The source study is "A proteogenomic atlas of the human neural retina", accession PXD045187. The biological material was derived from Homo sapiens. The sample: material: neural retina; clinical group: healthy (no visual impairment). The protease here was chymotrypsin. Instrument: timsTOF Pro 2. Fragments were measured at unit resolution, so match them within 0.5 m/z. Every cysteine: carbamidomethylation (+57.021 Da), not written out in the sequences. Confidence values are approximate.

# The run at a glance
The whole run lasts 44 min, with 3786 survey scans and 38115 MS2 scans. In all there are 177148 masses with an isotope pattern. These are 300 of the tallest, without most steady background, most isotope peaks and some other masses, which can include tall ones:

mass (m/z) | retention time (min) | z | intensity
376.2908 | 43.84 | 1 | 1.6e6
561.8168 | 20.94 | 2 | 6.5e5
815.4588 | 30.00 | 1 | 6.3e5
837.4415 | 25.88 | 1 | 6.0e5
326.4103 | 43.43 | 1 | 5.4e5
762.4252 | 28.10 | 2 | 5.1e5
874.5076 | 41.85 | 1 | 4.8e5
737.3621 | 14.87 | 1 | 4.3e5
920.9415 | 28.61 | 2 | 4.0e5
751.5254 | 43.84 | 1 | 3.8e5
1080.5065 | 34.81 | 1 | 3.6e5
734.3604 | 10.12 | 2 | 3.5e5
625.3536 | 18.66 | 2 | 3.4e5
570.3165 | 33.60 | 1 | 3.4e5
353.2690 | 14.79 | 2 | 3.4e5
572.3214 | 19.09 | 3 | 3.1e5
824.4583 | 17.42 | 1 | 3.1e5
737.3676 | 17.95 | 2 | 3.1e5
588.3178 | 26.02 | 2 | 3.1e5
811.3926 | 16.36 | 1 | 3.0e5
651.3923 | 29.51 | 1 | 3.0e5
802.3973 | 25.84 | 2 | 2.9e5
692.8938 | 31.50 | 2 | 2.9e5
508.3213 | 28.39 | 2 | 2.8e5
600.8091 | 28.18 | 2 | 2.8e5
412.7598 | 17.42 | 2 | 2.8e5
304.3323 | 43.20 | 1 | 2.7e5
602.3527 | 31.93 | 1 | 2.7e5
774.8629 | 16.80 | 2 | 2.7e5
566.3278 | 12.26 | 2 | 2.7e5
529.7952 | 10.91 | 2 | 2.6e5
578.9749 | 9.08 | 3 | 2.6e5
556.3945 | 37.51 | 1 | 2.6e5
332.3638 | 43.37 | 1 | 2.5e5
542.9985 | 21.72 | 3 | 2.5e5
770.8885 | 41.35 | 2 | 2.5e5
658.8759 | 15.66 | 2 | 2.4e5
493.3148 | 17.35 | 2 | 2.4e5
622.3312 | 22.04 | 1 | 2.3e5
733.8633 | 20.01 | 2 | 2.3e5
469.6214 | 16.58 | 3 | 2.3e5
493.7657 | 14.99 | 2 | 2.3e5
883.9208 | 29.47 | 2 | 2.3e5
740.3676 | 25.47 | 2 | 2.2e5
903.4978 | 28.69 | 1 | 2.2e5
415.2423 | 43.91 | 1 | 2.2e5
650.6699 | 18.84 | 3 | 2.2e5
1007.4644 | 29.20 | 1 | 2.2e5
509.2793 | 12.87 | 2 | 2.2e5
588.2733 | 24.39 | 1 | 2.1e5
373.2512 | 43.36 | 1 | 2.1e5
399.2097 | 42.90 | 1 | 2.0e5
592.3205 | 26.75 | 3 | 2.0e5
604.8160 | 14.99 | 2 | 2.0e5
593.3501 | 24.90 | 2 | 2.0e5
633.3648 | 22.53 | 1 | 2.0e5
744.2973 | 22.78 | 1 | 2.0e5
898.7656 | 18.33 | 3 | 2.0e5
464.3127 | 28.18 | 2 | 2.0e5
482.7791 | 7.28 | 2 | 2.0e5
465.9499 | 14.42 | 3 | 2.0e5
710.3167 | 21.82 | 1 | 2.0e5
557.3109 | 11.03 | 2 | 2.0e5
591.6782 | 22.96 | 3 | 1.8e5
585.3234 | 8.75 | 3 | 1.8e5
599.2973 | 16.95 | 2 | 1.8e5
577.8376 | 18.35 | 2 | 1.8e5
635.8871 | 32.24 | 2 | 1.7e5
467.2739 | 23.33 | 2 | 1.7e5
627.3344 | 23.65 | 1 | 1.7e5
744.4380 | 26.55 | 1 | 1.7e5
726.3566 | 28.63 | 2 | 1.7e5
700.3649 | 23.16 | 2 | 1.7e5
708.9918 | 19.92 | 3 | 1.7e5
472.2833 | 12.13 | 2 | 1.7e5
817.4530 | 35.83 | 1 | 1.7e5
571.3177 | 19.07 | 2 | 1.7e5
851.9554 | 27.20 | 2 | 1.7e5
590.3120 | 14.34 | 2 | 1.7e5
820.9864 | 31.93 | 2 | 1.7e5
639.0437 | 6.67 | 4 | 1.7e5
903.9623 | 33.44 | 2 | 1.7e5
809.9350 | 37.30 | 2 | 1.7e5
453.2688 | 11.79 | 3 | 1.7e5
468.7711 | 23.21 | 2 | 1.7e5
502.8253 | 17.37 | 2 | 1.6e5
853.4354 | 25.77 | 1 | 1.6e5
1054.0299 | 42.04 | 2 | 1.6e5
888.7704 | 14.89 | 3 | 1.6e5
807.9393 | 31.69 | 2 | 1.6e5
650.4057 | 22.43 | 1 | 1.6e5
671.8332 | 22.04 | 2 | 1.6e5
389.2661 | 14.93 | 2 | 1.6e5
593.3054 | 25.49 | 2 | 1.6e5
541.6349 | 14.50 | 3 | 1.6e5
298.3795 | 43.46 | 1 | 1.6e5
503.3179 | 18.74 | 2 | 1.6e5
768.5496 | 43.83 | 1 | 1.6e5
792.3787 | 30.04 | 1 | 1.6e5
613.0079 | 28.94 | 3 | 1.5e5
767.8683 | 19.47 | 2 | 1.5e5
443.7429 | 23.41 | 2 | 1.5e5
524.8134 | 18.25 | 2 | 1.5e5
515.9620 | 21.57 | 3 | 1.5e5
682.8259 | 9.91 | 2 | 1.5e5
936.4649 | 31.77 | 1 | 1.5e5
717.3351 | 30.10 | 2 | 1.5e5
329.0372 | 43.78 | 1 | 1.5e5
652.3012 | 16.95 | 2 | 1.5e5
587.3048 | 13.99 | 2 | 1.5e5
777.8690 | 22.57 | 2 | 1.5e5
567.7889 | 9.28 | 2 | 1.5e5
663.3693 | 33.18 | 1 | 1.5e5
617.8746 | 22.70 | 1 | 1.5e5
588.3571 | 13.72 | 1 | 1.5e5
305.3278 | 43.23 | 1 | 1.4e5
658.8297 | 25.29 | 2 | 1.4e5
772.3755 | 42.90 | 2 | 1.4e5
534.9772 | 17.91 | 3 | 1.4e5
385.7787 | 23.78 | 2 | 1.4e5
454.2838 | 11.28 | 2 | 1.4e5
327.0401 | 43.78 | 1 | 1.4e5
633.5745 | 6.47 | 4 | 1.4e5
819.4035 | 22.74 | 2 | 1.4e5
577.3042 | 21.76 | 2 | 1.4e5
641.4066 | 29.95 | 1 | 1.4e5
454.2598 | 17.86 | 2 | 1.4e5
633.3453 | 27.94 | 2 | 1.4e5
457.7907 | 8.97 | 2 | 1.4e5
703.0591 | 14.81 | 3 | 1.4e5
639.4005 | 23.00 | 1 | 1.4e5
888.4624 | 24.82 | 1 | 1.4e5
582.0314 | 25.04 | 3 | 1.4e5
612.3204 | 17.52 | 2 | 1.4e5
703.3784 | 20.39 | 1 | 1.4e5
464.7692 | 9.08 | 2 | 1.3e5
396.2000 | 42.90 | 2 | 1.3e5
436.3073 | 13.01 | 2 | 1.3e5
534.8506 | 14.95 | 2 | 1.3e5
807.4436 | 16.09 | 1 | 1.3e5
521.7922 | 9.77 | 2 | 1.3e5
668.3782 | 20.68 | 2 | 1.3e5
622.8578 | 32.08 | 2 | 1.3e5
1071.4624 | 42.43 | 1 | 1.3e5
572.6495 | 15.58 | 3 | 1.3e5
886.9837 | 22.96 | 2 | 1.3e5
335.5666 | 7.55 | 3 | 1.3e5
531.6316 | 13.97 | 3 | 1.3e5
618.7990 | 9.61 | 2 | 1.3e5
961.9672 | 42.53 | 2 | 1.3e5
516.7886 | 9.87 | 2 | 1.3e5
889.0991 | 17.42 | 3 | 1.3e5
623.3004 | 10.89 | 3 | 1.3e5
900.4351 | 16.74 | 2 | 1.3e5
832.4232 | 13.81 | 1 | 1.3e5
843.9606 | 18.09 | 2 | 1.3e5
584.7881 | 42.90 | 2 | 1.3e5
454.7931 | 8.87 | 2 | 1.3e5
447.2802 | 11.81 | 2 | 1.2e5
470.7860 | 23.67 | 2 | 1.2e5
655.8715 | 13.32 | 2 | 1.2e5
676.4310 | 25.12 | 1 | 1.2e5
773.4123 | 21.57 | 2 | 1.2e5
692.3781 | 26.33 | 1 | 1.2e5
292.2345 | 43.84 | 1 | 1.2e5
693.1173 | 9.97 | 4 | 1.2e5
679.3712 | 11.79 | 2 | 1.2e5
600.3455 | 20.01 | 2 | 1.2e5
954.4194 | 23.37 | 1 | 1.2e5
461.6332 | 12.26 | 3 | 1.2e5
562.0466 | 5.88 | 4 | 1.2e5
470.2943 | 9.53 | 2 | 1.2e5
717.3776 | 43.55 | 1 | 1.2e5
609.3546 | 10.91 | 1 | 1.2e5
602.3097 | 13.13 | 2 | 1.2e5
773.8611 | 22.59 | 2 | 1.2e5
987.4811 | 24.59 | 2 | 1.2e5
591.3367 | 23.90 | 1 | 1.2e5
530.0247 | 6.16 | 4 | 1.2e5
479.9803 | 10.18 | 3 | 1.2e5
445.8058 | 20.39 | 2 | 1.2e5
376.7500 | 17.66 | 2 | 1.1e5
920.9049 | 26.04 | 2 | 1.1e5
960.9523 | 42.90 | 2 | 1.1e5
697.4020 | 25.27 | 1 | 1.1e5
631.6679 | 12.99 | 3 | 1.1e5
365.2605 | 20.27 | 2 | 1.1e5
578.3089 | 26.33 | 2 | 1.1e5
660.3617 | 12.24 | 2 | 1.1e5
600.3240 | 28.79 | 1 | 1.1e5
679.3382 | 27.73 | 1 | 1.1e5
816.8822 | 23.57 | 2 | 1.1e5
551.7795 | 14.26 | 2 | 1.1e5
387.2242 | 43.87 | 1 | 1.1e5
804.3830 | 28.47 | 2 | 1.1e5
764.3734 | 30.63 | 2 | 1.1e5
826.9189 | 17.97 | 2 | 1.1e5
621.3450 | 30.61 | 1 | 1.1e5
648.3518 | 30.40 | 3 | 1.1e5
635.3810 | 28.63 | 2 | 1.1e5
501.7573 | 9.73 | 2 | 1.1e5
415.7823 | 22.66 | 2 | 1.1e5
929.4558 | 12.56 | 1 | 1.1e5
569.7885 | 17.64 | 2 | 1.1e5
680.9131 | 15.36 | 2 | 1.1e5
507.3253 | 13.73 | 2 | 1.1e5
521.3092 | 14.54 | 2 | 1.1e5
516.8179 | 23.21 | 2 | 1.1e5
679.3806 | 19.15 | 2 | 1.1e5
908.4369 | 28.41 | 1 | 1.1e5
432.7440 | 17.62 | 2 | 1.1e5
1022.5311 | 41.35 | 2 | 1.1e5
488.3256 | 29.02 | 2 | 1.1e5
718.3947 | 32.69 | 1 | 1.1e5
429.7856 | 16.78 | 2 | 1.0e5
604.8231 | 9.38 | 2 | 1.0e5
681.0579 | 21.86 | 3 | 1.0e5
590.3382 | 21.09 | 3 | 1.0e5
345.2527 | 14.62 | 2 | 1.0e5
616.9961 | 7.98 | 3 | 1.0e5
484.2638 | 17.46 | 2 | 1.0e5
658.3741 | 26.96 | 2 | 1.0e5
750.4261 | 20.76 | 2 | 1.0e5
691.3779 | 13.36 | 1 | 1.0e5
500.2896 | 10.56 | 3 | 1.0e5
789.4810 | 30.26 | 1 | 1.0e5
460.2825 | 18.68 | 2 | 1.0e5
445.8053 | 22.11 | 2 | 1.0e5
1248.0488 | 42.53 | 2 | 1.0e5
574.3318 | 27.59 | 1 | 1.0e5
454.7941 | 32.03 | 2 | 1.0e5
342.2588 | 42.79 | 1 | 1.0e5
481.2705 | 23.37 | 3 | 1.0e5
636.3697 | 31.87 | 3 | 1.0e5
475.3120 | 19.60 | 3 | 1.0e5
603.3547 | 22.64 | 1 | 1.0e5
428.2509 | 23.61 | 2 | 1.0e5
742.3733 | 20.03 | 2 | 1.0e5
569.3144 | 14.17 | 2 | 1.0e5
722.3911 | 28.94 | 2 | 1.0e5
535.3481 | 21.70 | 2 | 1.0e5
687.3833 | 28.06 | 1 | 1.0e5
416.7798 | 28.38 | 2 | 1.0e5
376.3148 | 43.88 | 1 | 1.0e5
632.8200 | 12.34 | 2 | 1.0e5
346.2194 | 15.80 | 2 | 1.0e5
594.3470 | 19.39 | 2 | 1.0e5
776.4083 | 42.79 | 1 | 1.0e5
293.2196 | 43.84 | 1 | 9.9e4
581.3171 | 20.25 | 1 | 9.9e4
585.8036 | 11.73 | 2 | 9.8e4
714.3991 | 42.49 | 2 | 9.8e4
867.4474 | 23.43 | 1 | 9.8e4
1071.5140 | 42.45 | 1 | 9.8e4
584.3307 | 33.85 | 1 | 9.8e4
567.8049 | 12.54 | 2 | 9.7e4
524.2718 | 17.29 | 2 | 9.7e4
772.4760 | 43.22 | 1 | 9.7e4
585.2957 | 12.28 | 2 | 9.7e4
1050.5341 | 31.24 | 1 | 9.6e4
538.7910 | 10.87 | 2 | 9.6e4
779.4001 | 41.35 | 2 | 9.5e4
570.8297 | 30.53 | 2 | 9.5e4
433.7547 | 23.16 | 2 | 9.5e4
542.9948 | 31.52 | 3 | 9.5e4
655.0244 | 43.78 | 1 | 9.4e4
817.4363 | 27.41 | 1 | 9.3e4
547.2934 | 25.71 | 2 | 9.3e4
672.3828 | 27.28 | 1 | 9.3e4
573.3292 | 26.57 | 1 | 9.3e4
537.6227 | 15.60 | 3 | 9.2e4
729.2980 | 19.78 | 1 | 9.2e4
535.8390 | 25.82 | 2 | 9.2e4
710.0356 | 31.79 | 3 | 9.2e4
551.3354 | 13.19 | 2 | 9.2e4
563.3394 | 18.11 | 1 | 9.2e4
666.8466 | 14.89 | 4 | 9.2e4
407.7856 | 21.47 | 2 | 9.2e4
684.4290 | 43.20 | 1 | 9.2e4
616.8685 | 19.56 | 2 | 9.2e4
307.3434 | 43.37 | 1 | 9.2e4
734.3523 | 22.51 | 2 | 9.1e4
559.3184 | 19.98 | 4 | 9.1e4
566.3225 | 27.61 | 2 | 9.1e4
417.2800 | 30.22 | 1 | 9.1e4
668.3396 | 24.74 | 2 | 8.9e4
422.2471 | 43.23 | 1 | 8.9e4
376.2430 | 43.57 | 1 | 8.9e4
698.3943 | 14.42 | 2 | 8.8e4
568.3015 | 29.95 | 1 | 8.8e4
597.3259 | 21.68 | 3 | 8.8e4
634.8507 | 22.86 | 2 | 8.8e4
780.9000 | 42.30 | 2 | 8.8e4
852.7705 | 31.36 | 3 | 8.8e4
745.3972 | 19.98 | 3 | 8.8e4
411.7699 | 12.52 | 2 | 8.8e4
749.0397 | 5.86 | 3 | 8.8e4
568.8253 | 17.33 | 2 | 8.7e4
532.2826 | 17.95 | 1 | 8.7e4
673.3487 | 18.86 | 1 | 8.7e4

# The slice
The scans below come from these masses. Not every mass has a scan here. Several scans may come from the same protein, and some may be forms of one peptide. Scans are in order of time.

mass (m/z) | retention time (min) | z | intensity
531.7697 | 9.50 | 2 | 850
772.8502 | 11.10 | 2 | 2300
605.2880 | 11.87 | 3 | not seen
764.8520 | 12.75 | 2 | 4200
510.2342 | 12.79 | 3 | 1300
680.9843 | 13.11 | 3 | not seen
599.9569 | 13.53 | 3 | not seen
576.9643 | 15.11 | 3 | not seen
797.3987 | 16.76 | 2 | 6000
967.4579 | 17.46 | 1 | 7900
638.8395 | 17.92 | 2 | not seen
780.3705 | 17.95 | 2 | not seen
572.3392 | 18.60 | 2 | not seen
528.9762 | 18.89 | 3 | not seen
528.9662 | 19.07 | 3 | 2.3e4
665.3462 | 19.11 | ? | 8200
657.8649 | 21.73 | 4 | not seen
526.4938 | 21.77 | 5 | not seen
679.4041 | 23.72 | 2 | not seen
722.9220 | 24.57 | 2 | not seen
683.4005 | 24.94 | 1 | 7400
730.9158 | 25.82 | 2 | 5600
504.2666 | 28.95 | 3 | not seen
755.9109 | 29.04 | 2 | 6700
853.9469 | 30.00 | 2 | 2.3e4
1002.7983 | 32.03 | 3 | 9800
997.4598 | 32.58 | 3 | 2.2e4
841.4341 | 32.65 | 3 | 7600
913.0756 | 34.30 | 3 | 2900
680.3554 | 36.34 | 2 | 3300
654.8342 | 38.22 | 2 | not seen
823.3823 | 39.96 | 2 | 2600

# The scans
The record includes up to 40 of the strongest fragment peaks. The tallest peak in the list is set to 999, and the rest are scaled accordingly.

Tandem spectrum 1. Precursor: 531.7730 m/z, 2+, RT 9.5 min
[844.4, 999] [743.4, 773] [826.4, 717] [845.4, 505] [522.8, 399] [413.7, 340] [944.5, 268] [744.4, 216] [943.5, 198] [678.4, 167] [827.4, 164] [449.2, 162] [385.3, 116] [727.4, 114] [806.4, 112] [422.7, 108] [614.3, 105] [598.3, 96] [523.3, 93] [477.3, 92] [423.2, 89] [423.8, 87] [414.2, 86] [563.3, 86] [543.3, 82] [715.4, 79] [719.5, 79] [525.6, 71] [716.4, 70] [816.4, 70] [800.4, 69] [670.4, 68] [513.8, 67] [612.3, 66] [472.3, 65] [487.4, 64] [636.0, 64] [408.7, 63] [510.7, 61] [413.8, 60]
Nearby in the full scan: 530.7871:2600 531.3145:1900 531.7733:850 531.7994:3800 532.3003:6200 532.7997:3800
Matched peaks: 449.2 y4, 678.4 y7, 385.3 b3, 472.3 b4, 543.3 b5, 614.3 b6, 743.4 b7, 844.4 b8, 422.7 b8++, 943.5 b9, 408.7 y8-H2O++, 826.4 b8-H2O, 715.4 a7, 522.8 prec-H2O++, 744.4 b7 13C, 845.4 b8 13C
Possible peptides:
- VERSAAETVT (0.99)

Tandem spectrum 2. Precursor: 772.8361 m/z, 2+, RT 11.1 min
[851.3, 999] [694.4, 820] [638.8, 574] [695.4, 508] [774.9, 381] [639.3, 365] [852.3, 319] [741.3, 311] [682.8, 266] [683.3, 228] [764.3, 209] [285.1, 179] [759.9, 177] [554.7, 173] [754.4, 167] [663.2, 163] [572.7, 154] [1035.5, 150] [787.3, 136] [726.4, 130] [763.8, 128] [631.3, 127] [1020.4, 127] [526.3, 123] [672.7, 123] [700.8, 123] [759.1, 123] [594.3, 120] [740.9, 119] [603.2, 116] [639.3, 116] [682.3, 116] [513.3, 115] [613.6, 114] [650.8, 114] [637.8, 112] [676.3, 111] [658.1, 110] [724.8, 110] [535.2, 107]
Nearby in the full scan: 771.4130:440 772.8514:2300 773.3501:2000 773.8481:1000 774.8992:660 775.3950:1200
Matched peaks: 526.3 y4, 694.4 y6, 1035.5 y9, 285.1 b2, 851.3 b7, 638.8 b11++, 682.3 b12++, 676.3 y6-H2O, 763.8 prec-H2O++, 852.3 b7 13C
Possible peptides:
- M(ox)HPQPEDPAKESY (0.99)

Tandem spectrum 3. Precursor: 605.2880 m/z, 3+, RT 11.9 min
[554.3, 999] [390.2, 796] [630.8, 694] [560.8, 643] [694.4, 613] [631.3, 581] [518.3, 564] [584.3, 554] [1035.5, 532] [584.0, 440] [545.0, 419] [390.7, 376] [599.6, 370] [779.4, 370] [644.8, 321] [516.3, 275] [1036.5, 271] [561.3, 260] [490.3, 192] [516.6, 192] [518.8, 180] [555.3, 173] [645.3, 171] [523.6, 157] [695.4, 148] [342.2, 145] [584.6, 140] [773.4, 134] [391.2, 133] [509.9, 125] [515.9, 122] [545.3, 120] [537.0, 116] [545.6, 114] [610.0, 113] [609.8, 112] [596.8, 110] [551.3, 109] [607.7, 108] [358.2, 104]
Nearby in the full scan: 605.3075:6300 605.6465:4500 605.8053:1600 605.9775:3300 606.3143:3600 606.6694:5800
Compared with scan 2, this peptide measures about 269.18 Da heavier. The peaks in common include that scan's y6 and y9. Shifted by that mass: that scan's b2 to 554.3 (b4 here).
Matched peaks: 694.4 y6, 1035.5 y9, 518.3 y9++, 630.8 y11++, 554.3 b4, 779.4 b6, 390.2 b6++, 560.8 b9++, 644.8 b11++, 545.0 b14+++, 515.9 y13+++ or b13+++, 599.6 prec-H2O+++, 555.3 b4 13C, 695.4 y6 13C, 1036.5 y9 13C
Possible peptides:
- RLM(ox)HPQPEDPAKESY (0.90)

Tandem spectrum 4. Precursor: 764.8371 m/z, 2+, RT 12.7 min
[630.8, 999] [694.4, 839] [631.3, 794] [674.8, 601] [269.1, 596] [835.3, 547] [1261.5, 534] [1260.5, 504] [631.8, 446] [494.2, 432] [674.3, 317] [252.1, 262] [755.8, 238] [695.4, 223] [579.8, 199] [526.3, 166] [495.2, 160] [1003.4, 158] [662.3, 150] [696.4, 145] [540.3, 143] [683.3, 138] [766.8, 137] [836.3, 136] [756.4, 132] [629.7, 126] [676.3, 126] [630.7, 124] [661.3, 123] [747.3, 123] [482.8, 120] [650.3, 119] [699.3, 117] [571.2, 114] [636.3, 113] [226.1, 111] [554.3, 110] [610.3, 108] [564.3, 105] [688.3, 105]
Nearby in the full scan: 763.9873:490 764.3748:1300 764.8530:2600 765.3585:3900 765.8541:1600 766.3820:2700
Against scan 2, this peptide measures about 16.00 Da lighter. The peaks in common include that scan's y4 and y6. Shifted by that mass, divided by the ion's charge: scan 2's b7 to 835.3, b12++ to 674.3.
Matched peaks: 526.3 y4, 694.4 y6, 699.3 y12++, 494.2 b4, 835.3 b7, 1003.4 b9, 674.3 b12++, 676.3 y6-H2O, 252.1 y2-NH3 or b2-NH3, 269.1 y2 or b2, 630.8 y11++ or b11++, 1260.5 y11 or b11, 755.8 prec-H2O++, 495.2 b4 13C, 695.4 y6 13C, 836.3 b7 13C
Possible peptides:
- MHPQPEDPAKESY (0.99)

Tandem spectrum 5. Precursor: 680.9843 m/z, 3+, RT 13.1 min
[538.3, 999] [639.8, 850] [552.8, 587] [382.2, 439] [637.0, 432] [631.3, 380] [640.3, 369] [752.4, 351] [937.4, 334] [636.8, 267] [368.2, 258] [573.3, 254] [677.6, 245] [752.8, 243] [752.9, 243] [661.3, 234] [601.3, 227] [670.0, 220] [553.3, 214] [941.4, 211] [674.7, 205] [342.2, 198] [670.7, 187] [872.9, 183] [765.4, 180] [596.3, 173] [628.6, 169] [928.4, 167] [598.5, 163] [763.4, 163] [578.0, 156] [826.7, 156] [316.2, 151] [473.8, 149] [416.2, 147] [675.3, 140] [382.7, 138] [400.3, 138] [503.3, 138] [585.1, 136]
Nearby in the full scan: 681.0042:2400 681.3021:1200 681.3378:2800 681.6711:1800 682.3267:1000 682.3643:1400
Matched peaks: 937.4 y8, 639.8 y11++, 752.4 y13++, 538.3 b4, 763.4 b6, 382.2 b6++, 552.8 b9++, 601.3 b10++, 637.0 b11++, 765.4 b13++, 675.3 prec-H2O+++
Possible peptides:
- RLMHPQPEDPAKESYQD (0.90)

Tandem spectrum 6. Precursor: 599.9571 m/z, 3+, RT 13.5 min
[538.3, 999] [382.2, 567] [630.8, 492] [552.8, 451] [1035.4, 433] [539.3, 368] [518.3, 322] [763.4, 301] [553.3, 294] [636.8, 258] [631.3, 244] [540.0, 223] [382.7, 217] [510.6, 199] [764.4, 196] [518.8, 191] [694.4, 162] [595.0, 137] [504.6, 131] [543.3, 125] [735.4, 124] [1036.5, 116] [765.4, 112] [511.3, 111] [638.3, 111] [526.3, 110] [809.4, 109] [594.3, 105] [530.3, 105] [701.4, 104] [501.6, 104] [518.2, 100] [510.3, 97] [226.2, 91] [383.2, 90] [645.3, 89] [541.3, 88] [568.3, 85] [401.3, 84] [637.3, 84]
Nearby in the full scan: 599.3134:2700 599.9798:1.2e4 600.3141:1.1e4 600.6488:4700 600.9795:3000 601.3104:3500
Against scan 3, the neutral mass is about 15.99 Da lighter. Recurring here: that scan's y6, y9, y9++ and y11++. Moved by the same mass, divided by the ion's charge: scan 3's b4 to 538.3, b6 to 763.4, b6++ to 382.2, b9++ to 552.8, b11++ to 636.8.
Matched peaks: 526.3 y4, 694.4 y6, 809.4 y7, 1035.4 y9, 518.3 y9++, 630.8 y11++, 401.3 b3, 538.3 b4, 763.4 b6, 382.2 b6++, 552.8 b9++, 636.8 b11++, 540.0 b14+++, 735.4 a6, 510.6 y13+++ or b13+++, 594.3 prec-H2O+++, 539.3 b4 13C, 1036.5 y9 13C
Possible peptides:
- RLMHPQPEDPAKESY (0.99)

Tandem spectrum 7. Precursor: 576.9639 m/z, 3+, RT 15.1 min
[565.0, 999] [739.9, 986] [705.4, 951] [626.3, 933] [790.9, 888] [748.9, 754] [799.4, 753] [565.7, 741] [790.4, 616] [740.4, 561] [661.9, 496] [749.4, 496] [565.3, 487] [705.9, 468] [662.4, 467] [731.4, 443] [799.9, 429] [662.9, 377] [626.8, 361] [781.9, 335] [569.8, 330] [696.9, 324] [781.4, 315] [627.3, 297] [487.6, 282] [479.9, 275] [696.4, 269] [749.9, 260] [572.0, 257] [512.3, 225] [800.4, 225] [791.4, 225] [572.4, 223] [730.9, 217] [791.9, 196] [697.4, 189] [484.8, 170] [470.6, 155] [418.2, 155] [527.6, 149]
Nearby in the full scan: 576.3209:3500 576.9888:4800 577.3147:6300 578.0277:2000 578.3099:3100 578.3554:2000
Matched peaks: 705.4 y7, 569.8 b10++, 626.3 b11++, 661.9 b12++, 748.9 b14++, 799.4 b15++, 696.4 b13-H2O++
Possible peptides:
- DGKIKHEDTNLASSTI (0.65)
- DGKLKHEDTNLASSTI (0.20)
- DGKLKHEDTNLASSTL (0.05)

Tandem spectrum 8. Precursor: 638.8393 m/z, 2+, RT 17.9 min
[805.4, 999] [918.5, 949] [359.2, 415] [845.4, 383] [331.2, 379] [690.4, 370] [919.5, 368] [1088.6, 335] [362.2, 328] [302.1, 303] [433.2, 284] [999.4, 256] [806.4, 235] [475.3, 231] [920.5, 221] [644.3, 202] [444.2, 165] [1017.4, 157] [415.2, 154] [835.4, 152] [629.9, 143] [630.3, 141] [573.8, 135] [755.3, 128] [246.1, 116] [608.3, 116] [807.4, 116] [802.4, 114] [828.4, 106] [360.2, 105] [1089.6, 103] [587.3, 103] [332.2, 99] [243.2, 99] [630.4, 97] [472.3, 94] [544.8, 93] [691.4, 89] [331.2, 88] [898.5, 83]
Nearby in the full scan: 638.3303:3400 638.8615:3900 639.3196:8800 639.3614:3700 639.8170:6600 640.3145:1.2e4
Matched peaks: 362.2 y3, 475.3 y4, 690.4 y6, 805.4 y7, 918.5 y8, 1088.6 y10, 544.8 y10++, 246.1 b3, 359.2 b4, 472.3 b5, 587.3 b6, 802.4 b8, 898.5 b9-NH3, 331.2 a4, 444.2 a5, 629.9 prec-H2O++, 360.2 b4 13C, 691.4 y6 13C, 806.4 y7 13C, 919.5 y8 13C, 1089.6 y10 13C
Possible peptides:
- TSGIIDSQISKQ (0.99)

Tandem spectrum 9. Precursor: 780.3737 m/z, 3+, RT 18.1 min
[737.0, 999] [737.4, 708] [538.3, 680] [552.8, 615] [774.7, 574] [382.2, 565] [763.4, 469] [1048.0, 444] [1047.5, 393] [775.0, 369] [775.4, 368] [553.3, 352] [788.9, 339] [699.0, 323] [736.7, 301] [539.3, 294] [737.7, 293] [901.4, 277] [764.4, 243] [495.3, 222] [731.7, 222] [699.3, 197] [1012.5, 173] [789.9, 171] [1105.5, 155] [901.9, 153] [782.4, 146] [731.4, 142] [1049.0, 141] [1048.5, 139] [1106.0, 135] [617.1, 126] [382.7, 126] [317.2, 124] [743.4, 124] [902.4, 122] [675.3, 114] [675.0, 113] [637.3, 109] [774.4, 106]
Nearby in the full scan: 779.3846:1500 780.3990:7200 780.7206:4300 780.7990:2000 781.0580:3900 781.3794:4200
Against scan 5, the neutral mass is about 298.17 Da heavier. Shared peaks include scan 5's b4, b6, b6++ and b9++. Shifted by that mass, divided by the ion's charge: that scan's y11++ to 788.9 (y14++ here), y13++ to 901.4 (y16++ here).
Matched peaks: 317.2 y3, 788.9 y14++, 901.4 y16++, 538.3 b4, 763.4 b6, 382.2 b6++, 495.3 b8++, 552.8 b9++, 1012.5 b17++, 1048.0 b18++, 699.0 b18+++, 737.0 b19+++, 774.7 prec-H2O+++, 539.3 b4 13C, 764.4 b6 13C
Possible peptides:
- RLMHPQPEDPAKESYQDANL (0.90)

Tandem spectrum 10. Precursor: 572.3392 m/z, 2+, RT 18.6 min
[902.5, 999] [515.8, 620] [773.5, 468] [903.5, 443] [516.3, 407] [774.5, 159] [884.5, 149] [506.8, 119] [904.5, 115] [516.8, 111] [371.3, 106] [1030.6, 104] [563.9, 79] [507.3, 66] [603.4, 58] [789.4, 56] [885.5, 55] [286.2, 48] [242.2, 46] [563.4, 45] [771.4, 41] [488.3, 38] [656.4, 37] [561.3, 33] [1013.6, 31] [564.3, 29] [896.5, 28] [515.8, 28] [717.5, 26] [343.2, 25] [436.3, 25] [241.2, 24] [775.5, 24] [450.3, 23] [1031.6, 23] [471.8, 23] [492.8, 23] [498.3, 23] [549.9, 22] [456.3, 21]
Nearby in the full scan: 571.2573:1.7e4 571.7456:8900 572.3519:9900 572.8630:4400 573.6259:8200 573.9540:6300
Matched peaks: 488.3 y4, 603.4 y5, 773.5 y7, 902.5 y8, 1030.6 y9, 515.8 y9++, 242.2 b2, 371.3 b3, 656.4 b6, 884.5 y8-H2O, 1013.6 y9-NH3, 896.5 b8-NH3, 343.2 a3, 506.8 b9++ or y9-H2O++, 563.4 prec-H2O++, 774.5 y7 13C, 903.5 y8 13C, 1031.6 y9 13C
Possible peptides:
- IKEGIDRTVL (0.99)

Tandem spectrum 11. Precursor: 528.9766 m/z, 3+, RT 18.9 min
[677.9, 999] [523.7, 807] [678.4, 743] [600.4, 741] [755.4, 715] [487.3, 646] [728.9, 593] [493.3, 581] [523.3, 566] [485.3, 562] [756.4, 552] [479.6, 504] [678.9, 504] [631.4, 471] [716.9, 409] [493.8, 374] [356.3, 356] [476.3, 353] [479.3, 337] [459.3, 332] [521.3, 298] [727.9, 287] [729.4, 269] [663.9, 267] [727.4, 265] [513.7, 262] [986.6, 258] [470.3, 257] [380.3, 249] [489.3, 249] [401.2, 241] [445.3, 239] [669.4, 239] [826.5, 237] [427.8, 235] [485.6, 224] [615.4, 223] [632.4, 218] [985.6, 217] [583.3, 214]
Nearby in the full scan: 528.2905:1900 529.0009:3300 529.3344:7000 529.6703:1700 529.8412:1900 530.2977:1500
Matched peaks: 631.4 y6, 380.3 y7++, 985.6 y9, 493.3 y9++, 615.4 y11++, 728.9 y14++, 356.3 b4, 487.3 b5, 600.4 b6, 826.5 b8, 521.3 b10++, 677.9 b13++, 727.4 b14++, 485.6 b14+++, 470.3 b5-NH3, 583.3 b6-NH3, 523.3 prec-H2O+++, 632.4 y6 13C
Possible peptides:
- KGGIMLPEKSQGKVL (0.99)

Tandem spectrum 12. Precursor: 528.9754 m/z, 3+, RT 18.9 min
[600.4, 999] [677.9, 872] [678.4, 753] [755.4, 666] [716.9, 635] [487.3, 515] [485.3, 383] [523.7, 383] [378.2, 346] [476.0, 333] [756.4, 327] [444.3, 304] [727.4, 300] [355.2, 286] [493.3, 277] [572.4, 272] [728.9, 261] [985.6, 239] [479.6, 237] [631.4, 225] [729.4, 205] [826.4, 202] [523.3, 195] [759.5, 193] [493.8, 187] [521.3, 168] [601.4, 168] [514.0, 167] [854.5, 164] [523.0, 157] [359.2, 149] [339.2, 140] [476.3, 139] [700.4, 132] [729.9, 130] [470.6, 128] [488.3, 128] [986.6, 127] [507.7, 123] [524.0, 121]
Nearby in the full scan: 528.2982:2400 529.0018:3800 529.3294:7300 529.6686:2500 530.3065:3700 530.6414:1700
Same precursor as scan 11 and at about the same time. Shared peaks include scan 11's b10++, b13++, b14++, b14+++, y6, y9, y9++ and y14++.
Matched peaks: 359.2 y3, 631.4 y6, 759.5 y7, 985.6 y9, 493.3 y9++, 700.4 y13++, 728.9 y14++, 487.3 b5, 600.4 b6, 826.4 b8, 521.3 b10++, 677.9 b13++, 727.4 b14++, 485.3 b14+++, 339.2 b4-NH3, 572.4 a6, 523.3 prec-H2O+++, 488.3 b5 13C, 601.4 b6 13C, 986.6 y9 13C
Possible peptides:
- KGGIMLPEKSQGKVL (0.99)

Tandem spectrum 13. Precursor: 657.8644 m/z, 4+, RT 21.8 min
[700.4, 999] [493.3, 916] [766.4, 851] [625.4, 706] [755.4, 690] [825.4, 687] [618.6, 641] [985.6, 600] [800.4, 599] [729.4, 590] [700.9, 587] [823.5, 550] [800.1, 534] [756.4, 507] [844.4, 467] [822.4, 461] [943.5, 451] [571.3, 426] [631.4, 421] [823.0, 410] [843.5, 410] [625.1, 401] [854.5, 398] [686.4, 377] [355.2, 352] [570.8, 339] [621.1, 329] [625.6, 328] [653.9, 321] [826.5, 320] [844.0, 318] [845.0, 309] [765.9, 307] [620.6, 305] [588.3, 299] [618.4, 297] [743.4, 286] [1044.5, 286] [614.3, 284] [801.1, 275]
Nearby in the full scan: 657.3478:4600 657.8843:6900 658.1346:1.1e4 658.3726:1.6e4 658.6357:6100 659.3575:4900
Against scan 1, the neutral mass is about 1565.90 Da heavier. Recurring here: scan 1's b6, b7 and b8.
Matched peaks: 631.4 y6, 985.6 y9, 843.5 y16++, 614.3 b6, 743.4 b7, 844.4 b8, 1044.5 b10, 765.9 b15++, 822.4 b16++, 618.4 b18-H2O+++ or b18-NH3+++, 700.4 y13++ or b14++, 943.5 b9 or y18++
Possible peptides:
- VERSAAETVTKGGIMLPEKSQGKVL (0.99)

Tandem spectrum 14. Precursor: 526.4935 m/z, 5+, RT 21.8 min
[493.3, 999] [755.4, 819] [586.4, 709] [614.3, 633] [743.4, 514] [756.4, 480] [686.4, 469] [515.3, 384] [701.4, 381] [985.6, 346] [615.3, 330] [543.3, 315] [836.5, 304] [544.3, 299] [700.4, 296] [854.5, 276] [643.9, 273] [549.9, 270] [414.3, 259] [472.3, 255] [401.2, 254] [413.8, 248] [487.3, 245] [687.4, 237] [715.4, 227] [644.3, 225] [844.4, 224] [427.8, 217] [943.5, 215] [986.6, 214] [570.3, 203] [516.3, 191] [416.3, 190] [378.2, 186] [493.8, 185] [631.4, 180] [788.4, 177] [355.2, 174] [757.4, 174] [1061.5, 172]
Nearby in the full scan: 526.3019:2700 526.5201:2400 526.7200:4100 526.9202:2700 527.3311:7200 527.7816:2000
The same neutral mass as scan 13, in a different charge state and at about the same time. The peaks in common include scan 13's b6, b7, b8, y6 and y9.
Matched peaks: 416.3 y4, 544.3 y5, 631.4 y6, 985.6 y9, 493.3 y9++, 549.9 y10++, 472.3 b4, 543.3 b5, 614.3 b6, 743.4 b7, 844.4 b8, 943.5 b9, 643.9 b13++, 515.3 a5, 715.4 a7, 700.4 y13++ or b14++, 986.6 y9 13C
Possible peptides:
- VERSAAETVTKGGIMLPEKSQGKVL (0.99)

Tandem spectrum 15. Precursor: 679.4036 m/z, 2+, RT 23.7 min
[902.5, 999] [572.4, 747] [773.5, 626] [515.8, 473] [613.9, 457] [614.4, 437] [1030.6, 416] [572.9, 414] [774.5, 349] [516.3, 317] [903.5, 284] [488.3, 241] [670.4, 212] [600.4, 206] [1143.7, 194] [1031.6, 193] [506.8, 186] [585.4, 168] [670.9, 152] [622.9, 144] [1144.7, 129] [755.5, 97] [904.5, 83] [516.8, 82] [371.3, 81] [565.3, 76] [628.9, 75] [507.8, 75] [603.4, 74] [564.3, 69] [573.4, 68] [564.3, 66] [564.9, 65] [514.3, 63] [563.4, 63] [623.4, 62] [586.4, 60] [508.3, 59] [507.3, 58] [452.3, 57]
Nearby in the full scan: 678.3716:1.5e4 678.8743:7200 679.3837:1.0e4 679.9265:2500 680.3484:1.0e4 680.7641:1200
Compared with scan 10, the neutral mass is about 214.13 Da heavier. The peaks in common include that scan's y4, y5, y7, y8, y9 and y9++. Moved by the same mass: scan 10's b3 to 585.4 (b5 here).
Matched peaks: 488.3 y4, 603.4 y5, 773.5 y7, 902.5 y8, 1030.6 y9, 515.8 y9++, 1143.7 y10, 572.4 y10++, 628.9 y11++, 585.4 b5, 755.5 b7, 613.9 b11++, 506.8 y9-H2O++, 563.4 y10-H2O++, 670.4 prec-H2O++, 774.5 y7 13C, 903.5 y8 13C, 1031.6 y9 13C, 1144.7 y10 13C
Possible peptides:
- TIIKEGIDRTVL (0.99)

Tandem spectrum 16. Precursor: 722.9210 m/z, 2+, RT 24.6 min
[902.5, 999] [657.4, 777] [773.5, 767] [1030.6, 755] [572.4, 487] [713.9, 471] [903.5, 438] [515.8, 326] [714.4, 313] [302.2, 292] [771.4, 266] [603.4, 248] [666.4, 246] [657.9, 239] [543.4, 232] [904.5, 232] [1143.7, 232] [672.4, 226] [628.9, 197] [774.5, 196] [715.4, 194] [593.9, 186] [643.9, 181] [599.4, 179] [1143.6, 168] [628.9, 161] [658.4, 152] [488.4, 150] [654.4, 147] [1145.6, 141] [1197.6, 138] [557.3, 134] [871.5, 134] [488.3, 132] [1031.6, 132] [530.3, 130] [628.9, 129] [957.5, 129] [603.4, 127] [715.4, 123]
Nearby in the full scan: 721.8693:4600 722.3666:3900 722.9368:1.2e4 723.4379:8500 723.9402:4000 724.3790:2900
Relative to scan 15, this peptide measures about 87.03 Da heavier. The peaks in common include that scan's y5, y7, y8, y9, y9++, y10, y10++ and y11++. Moved by the same mass, divided by the ion's charge: scan 15's b5 to 672.4 (b6 here), b11++ to 657.4 (b12++ here).
Matched peaks: 488.4 y4, 603.4 y5, 773.5 y7, 902.5 y8, 1030.6 y9, 515.8 y9++, 1143.7 y10, 572.4 y10++, 628.9 y11++, 302.2 b3, 543.4 b5, 672.4 b6, 957.5 b9, 557.3 b10++, 657.4 b12++, 654.4 b6-H2O, 1197.6 b11-NH3, 713.9 prec-H2O++, 774.5 y7 13C, 903.5 y8 13C, 1031.6 y9 13C
Possible peptides:
- STIIKEGIDRTVL (0.99)

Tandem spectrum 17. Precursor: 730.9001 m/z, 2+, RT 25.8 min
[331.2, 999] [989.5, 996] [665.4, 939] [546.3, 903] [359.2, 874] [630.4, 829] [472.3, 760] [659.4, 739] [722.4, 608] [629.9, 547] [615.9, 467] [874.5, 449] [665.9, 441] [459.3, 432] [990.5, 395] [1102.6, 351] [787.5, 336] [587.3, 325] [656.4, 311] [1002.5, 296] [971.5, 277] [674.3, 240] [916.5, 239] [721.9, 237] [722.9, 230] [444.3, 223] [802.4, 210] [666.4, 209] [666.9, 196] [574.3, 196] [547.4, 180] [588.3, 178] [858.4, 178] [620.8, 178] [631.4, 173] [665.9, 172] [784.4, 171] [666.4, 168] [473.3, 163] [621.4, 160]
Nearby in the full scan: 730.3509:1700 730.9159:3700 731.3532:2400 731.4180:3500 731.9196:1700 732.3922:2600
Relative to scan 8, the neutral mass is about 184.12 Da heavier. Recurring here: that scan's b4, b5, b6 and b8. Moved by the same mass: scan 8's y3 to 546.3 (y5 here), y4 to 659.4 (y6 here), y6 to 874.5 (y8 here), y7 to 989.5 (y9 here), y8 to 1102.6 (y10 here).
Matched peaks: 331.2 y3, 459.3 y4, 546.3 y5, 659.4 y6, 787.5 y7, 874.5 y8, 989.5 y9, 1102.6 y10, 359.2 b4, 472.3 b5, 587.3 b6, 674.3 b7, 802.4 b8, 1002.5 b10, 629.9 b12++, 665.4 b13++, 971.5 y9-H2O, 656.4 b7-H2O, 784.4 b8-H2O, 444.3 a5, 721.9 prec-H2O++, 473.3 b5 13C, 547.4 y5 13C, 990.5 y9 13C
Possible peptides:
- TSGIIDSQISKQAL (0.99)

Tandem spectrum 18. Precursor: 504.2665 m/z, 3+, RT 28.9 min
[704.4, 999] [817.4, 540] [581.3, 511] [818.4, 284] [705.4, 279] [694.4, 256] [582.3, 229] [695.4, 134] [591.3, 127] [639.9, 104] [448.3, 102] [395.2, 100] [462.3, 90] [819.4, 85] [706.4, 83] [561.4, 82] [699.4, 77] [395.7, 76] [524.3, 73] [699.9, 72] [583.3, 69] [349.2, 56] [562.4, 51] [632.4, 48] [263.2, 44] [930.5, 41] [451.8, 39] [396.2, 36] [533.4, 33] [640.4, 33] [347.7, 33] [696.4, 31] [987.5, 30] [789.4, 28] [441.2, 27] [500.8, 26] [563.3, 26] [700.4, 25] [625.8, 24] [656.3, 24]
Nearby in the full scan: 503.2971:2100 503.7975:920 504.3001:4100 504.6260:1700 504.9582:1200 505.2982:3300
Matched peaks: 524.3 y4, 581.3 y5, 694.4 y6, 347.7 y6++, 625.8 y11++, 699.4 y12++, 704.4 b6, 817.4 b7, 930.5 b8, 987.5 b9, 639.9 b11++, 395.2 y7-H2O++, 561.4 a5, 582.3 y5 13C, 695.4 y6 13C, 705.4 b6 13C, 818.4 b7 13C
Possible peptides:
- LFRDGDILGKYVD (0.99)

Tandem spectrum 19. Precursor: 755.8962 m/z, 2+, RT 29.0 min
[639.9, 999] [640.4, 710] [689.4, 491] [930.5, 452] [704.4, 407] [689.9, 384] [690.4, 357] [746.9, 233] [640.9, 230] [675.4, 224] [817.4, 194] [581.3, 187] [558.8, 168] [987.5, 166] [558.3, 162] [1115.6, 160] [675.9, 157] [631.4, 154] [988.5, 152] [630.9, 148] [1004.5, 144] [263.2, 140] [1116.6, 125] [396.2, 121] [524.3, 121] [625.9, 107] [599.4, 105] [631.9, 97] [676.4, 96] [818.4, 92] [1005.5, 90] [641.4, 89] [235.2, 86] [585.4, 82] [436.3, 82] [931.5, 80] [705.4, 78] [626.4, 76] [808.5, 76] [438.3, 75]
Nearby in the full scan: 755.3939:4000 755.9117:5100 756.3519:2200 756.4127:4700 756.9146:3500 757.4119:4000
The same neutral mass as scan 18, at another charge and at about the same time. Recurring here: that scan's b6, b7, b8, b9, b11++, y4, y5 and y11++.
Matched peaks: 396.2 y3, 524.3 y4, 581.3 y5, 625.9 y11++, 704.4 b6, 817.4 b7, 930.5 b8, 987.5 b9, 1115.6 b10, 558.3 b10++, 639.9 b11++, 689.4 b12++, 746.9 prec-H2O++, 705.4 b6 13C, 818.4 b7 13C, 931.5 b8 13C, 1116.6 b10 13C
Possible peptides:
- LFRDGDILGKYVD (0.99)

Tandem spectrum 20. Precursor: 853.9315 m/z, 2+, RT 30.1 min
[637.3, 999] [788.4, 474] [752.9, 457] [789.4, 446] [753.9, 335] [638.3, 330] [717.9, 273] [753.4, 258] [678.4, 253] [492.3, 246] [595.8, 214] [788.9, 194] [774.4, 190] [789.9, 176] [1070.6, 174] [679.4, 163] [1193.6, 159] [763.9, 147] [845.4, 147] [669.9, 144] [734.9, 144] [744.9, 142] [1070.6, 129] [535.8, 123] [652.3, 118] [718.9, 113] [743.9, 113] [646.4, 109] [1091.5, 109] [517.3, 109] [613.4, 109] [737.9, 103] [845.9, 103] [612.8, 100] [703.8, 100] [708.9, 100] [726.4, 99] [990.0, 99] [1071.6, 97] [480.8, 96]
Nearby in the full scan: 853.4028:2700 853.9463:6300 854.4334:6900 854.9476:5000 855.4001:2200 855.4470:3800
Matched peaks: 517.3 y5, 492.3 b5, 646.4 b7, 774.4 b9, 1091.5 b12, 752.9 b16++, 788.4 b17++
Possible peptides:
- GAHILGPGAGEMVNEAAL (0.99)

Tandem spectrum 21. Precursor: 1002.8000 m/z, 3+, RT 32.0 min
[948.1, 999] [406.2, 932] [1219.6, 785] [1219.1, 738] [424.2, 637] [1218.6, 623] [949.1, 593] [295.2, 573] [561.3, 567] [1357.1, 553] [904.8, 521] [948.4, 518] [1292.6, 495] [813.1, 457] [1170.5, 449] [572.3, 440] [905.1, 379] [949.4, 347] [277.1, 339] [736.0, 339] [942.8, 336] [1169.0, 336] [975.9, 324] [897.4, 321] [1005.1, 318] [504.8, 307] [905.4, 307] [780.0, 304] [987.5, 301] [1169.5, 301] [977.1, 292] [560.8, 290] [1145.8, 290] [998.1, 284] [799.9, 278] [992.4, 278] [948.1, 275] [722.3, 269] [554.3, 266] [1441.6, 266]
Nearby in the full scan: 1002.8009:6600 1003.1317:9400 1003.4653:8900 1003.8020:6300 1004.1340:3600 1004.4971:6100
Matched peaks: 295.2 y2, 424.2 y3, 897.4 y7, 554.3 b4, 560.8 b9++, 1169.0 b20++, 780.0 b20+++, 1219.1 b21++, 813.1 b21+++, 1292.6 b22++, 1357.1 b23++, 905.1 b23+++, 948.1 b24+++, 722.3 y12-H2O++, 992.4 y17-H2O++, 987.5 b8-H2O
Possible peptides:
- RLM(ox)HPQPEDPAKESYQDANLVFEEF (0.90)

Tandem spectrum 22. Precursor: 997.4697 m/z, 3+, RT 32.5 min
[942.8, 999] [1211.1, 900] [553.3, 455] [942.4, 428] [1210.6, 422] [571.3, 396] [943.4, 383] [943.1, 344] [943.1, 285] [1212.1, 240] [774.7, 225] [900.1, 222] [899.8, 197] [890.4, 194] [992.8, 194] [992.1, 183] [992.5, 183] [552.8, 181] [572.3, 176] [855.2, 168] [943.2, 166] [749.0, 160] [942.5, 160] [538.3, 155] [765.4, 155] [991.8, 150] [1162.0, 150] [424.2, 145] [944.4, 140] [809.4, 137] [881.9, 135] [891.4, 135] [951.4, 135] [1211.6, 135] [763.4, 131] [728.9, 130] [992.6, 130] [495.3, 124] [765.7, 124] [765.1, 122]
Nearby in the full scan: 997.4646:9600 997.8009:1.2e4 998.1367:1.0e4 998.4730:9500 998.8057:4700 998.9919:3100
Relative to scan 21, this peptide measures about 15.99 Da lighter. Shared peaks include that scan's y3. Shifted by that mass, divided by the ion's charge: scan 21's b4 to 538.3, b9++ to 552.8, b20+++ to 774.7, b21++ to 1211.1, b23+++ to 899.8.
Matched peaks: 424.2 y3, 571.3 y4, 538.3 b4, 763.4 b6, 495.3 b8++, 552.8 b9++, 765.7 b13++, 890.4 b15++, 774.7 b20+++, 1211.1 b21++, 899.8 b23+++, 942.8 b24+++, 951.4 y8-NH3, 991.8 prec-H2O+++, 572.3 y4 13C
Possible peptides:
- RLMHPQPEDPAKESYQDANLVFEEF (0.90)

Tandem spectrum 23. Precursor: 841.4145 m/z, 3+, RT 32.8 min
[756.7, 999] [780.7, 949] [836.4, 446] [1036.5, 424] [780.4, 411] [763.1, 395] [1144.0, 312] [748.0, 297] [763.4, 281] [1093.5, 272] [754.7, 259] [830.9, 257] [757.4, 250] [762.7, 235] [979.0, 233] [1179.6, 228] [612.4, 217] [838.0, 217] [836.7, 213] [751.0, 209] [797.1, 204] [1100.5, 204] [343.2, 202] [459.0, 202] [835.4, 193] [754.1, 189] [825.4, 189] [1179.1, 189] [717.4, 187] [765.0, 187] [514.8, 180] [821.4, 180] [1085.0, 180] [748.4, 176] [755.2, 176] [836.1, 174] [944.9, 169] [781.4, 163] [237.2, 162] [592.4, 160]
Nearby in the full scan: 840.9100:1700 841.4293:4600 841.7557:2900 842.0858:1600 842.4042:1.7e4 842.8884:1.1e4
Matched peaks: 237.2 y2, 514.8 b9++, 979.0 b18++, 1036.5 b19++, 1093.5 b20++, 1144.0 b21++, 763.1 b21+++, 1179.6 b22++, 780.4 b7-H2O, 835.4 prec-H2O+++
Possible peptides:
- KAKQLTQDDDTDAVEIAIDNTAF (0.90)

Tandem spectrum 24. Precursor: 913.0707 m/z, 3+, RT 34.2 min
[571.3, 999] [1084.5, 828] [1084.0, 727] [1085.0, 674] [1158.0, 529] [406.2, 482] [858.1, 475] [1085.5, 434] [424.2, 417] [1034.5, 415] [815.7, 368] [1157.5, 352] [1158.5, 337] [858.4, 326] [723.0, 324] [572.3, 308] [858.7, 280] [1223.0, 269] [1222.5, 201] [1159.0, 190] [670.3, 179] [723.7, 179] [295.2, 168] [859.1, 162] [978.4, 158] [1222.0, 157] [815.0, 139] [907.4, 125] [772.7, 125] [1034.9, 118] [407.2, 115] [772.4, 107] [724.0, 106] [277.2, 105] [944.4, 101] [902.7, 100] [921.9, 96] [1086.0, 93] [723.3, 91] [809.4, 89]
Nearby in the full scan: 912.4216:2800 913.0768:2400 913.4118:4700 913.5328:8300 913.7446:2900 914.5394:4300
Relative to scan 21, the neutral mass is about 269.19 Da lighter. The peaks in common include scan 21's y2 and y3. Shifted by that mass, divided by the ion's charge: that scan's b20++ to 1034.5 (b18++ here), b21++ to 1084.5 (b19++ here), b21+++ to 723.0 (b19+++ here), b22++ to 1158.0 (b20++ here), b23++ to 1222.5 (b21++ here).
Matched peaks: 295.2 y2, 424.2 y3, 571.3 y4, 670.3 y5, 944.4 y16++, 978.4 b17++, 1034.5 b18++, 1084.5 b19++, 723.0 b19+++, 1158.0 b20++, 772.4 b20+++, 1222.5 b21++, 815.0 b21+++, 277.2 y2-H2O, 406.2 y3-H2O, 907.4 prec-H2O+++, 407.2 y3-H2O 13C, 572.3 y4 13C
Possible peptides:
- M(ox)HPQPEDPAKESYQDANLVFEEF (0.90)

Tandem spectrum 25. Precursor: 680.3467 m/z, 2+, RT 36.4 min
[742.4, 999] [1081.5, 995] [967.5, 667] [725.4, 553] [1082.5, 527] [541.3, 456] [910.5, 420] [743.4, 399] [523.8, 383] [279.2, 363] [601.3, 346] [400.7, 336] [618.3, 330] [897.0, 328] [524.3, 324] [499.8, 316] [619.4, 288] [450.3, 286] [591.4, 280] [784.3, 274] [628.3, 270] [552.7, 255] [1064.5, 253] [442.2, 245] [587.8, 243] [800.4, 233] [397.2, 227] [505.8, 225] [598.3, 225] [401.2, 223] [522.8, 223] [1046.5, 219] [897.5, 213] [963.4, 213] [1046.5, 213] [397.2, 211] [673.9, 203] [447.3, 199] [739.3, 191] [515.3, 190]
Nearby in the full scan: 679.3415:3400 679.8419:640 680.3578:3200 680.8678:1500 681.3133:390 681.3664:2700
Matched peaks: 279.2 y2, 450.3 y4, 618.3 y6, 628.3 b6, 742.4 b7, 910.5 b9, 967.5 b10, 1081.5 b11, 725.4 b7-NH3, 1064.5 b11-NH3, 743.4 b7 13C, 1082.5 b11 13C
Possible peptides:
- LALSENNPAGNIF (0.90)

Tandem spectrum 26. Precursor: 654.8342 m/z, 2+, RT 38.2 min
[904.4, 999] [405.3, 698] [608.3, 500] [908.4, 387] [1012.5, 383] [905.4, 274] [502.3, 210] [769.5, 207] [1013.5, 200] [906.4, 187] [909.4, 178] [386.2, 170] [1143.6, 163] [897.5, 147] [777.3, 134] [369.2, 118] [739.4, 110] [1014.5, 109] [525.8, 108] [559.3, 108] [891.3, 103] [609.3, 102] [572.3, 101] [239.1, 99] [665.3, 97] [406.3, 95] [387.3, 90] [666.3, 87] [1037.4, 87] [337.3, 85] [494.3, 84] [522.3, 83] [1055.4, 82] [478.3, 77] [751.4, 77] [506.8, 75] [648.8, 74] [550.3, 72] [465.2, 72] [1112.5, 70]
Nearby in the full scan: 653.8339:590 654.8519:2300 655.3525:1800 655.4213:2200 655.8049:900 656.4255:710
Matched peaks: 904.4 y8, 405.3 b3, 502.3 b4, 559.3 b5, 769.5 b7, 897.5 b8, 1012.5 b9, 506.8 b9++, 1143.6 b10, 572.3 b10++, 522.3 y4-H2O, 751.4 b7-H2O, 406.3 b3 13C, 905.4 y8 13C, 1013.5 b9 13C
Possible peptides:
- KYLPGPLQDMF (0.99)

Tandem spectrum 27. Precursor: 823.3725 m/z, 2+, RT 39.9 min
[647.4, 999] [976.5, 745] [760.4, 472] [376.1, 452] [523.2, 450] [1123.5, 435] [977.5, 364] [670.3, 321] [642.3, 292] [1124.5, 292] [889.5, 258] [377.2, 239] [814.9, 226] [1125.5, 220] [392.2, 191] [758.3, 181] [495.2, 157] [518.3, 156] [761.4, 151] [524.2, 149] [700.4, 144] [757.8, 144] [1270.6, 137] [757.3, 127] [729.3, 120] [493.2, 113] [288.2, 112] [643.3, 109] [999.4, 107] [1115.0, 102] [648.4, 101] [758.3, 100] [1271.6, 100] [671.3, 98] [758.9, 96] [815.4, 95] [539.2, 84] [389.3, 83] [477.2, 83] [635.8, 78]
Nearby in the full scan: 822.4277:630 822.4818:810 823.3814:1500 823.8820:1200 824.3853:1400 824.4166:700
Matched peaks: 288.2 y2, 389.3 y3, 518.3 y4, 647.4 y5, 760.4 y6, 889.5 y7, 976.5 y8, 1123.5 y9, 1270.6 y10, 635.8 y10++, 700.4 y11++, 376.1 b3, 523.2 b4, 670.3 b5, 757.3 b6, 999.4 b8, 495.2 a4, 642.3 a5, 729.3 a6, 757.8 y12++ or b12++, 524.2 b4 13C, 648.4 y5 13C, 671.3 b5 13C, 761.4 y6 13C, 977.5 y8 13C, 1124.5 y9 13C, 1271.6 y10 13C
Possible peptides:
- MDEFFSEIEETRL (0.99)

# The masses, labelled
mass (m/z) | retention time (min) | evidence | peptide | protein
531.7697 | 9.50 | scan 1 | VERSAAETVT | HSPE1
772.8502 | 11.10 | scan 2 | M(ox)HPQPEDPAKESY | SAG
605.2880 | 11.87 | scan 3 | RLM(ox)HPQPEDPAKESY | SAG
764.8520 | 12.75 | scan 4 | MHPQPEDPAKESY | SAG
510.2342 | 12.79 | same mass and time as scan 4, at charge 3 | MHPQPEDPAKESY | SAG
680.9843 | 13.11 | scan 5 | RLMHPQPEDPAKESYQD | SAG
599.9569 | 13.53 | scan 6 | RLMHPQPEDPAKESY | SAG
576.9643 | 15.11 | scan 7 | DGKIKHEDTNLASSTI (I or L uncertain) | SAG (or a close relative)
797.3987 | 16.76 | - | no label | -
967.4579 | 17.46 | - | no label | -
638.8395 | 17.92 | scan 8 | TSGIIDSQISKQ | STX3
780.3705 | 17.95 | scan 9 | RLMHPQPEDPAKESYQDANL | SAG
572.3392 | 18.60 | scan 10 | IKEGIDRTVL | SAG
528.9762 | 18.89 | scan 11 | KGGIMLPEKSQGKVL | HSPE1
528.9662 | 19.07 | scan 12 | KGGIMLPEKSQGKVL | HSPE1
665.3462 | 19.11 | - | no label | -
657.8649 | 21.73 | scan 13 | VERSAAETVTKGGIMLPEKSQGKVL | HSPE1
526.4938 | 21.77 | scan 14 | VERSAAETVTKGGIMLPEKSQGKVL | HSPE1
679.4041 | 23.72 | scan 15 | TIIKEGIDRTVL | SAG
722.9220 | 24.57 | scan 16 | STIIKEGIDRTVL | SAG
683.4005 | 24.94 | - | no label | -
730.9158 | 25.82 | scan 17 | TSGIIDSQISKQAL | STX3
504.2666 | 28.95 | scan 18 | LFRDGDILGKYVD | HSPE1
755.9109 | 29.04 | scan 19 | LFRDGDILGKYVD | HSPE1
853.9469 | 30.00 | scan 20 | GAHILGPGAGEMVNEAAL | DLD
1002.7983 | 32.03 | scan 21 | RLM(ox)HPQPEDPAKESYQDANLVFEEF | SAG
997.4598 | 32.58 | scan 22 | RLMHPQPEDPAKESYQDANLVFEEF | SAG
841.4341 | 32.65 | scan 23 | KAKQLTQDDDTDAVEIAIDNTAF | STX3
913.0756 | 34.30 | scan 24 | M(ox)HPQPEDPAKESYQDANLVFEEF | SAG
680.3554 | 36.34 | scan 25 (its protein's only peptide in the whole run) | LALSENNPAGNIF | SERPINB1 (rests on one peptide)
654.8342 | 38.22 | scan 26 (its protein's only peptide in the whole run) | KYLPGPLQDMF | CPLX2 (rests on one peptide)
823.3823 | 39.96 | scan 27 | MDEFFSEIEETRL | STX3

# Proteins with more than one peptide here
- Scans 1, 11, 12, 13, 14, 18 and 19: 4 peptides of 10 kDa heat shock protein, mitochondrial (HSPE1, P61604). These scans cover residues 18-42 and 90-102 of its 102 residues.
- Scans 2, 3, 4, 5, 6, 7, 9, 10, 15, 16, 21, 22 and 24: 10 peptides of S-arrestin (SAG, P10523). These scans cover residues 300-325 and 358-382 of its 405 residues. 1 of the peptides could also come from a close relative.
- Scans 8, 17, 23 and 27: 4 peptides of Syntaxin-3 (STX3, Q13277). These scans cover residues 9-44 and 178-191 of its 289 residues.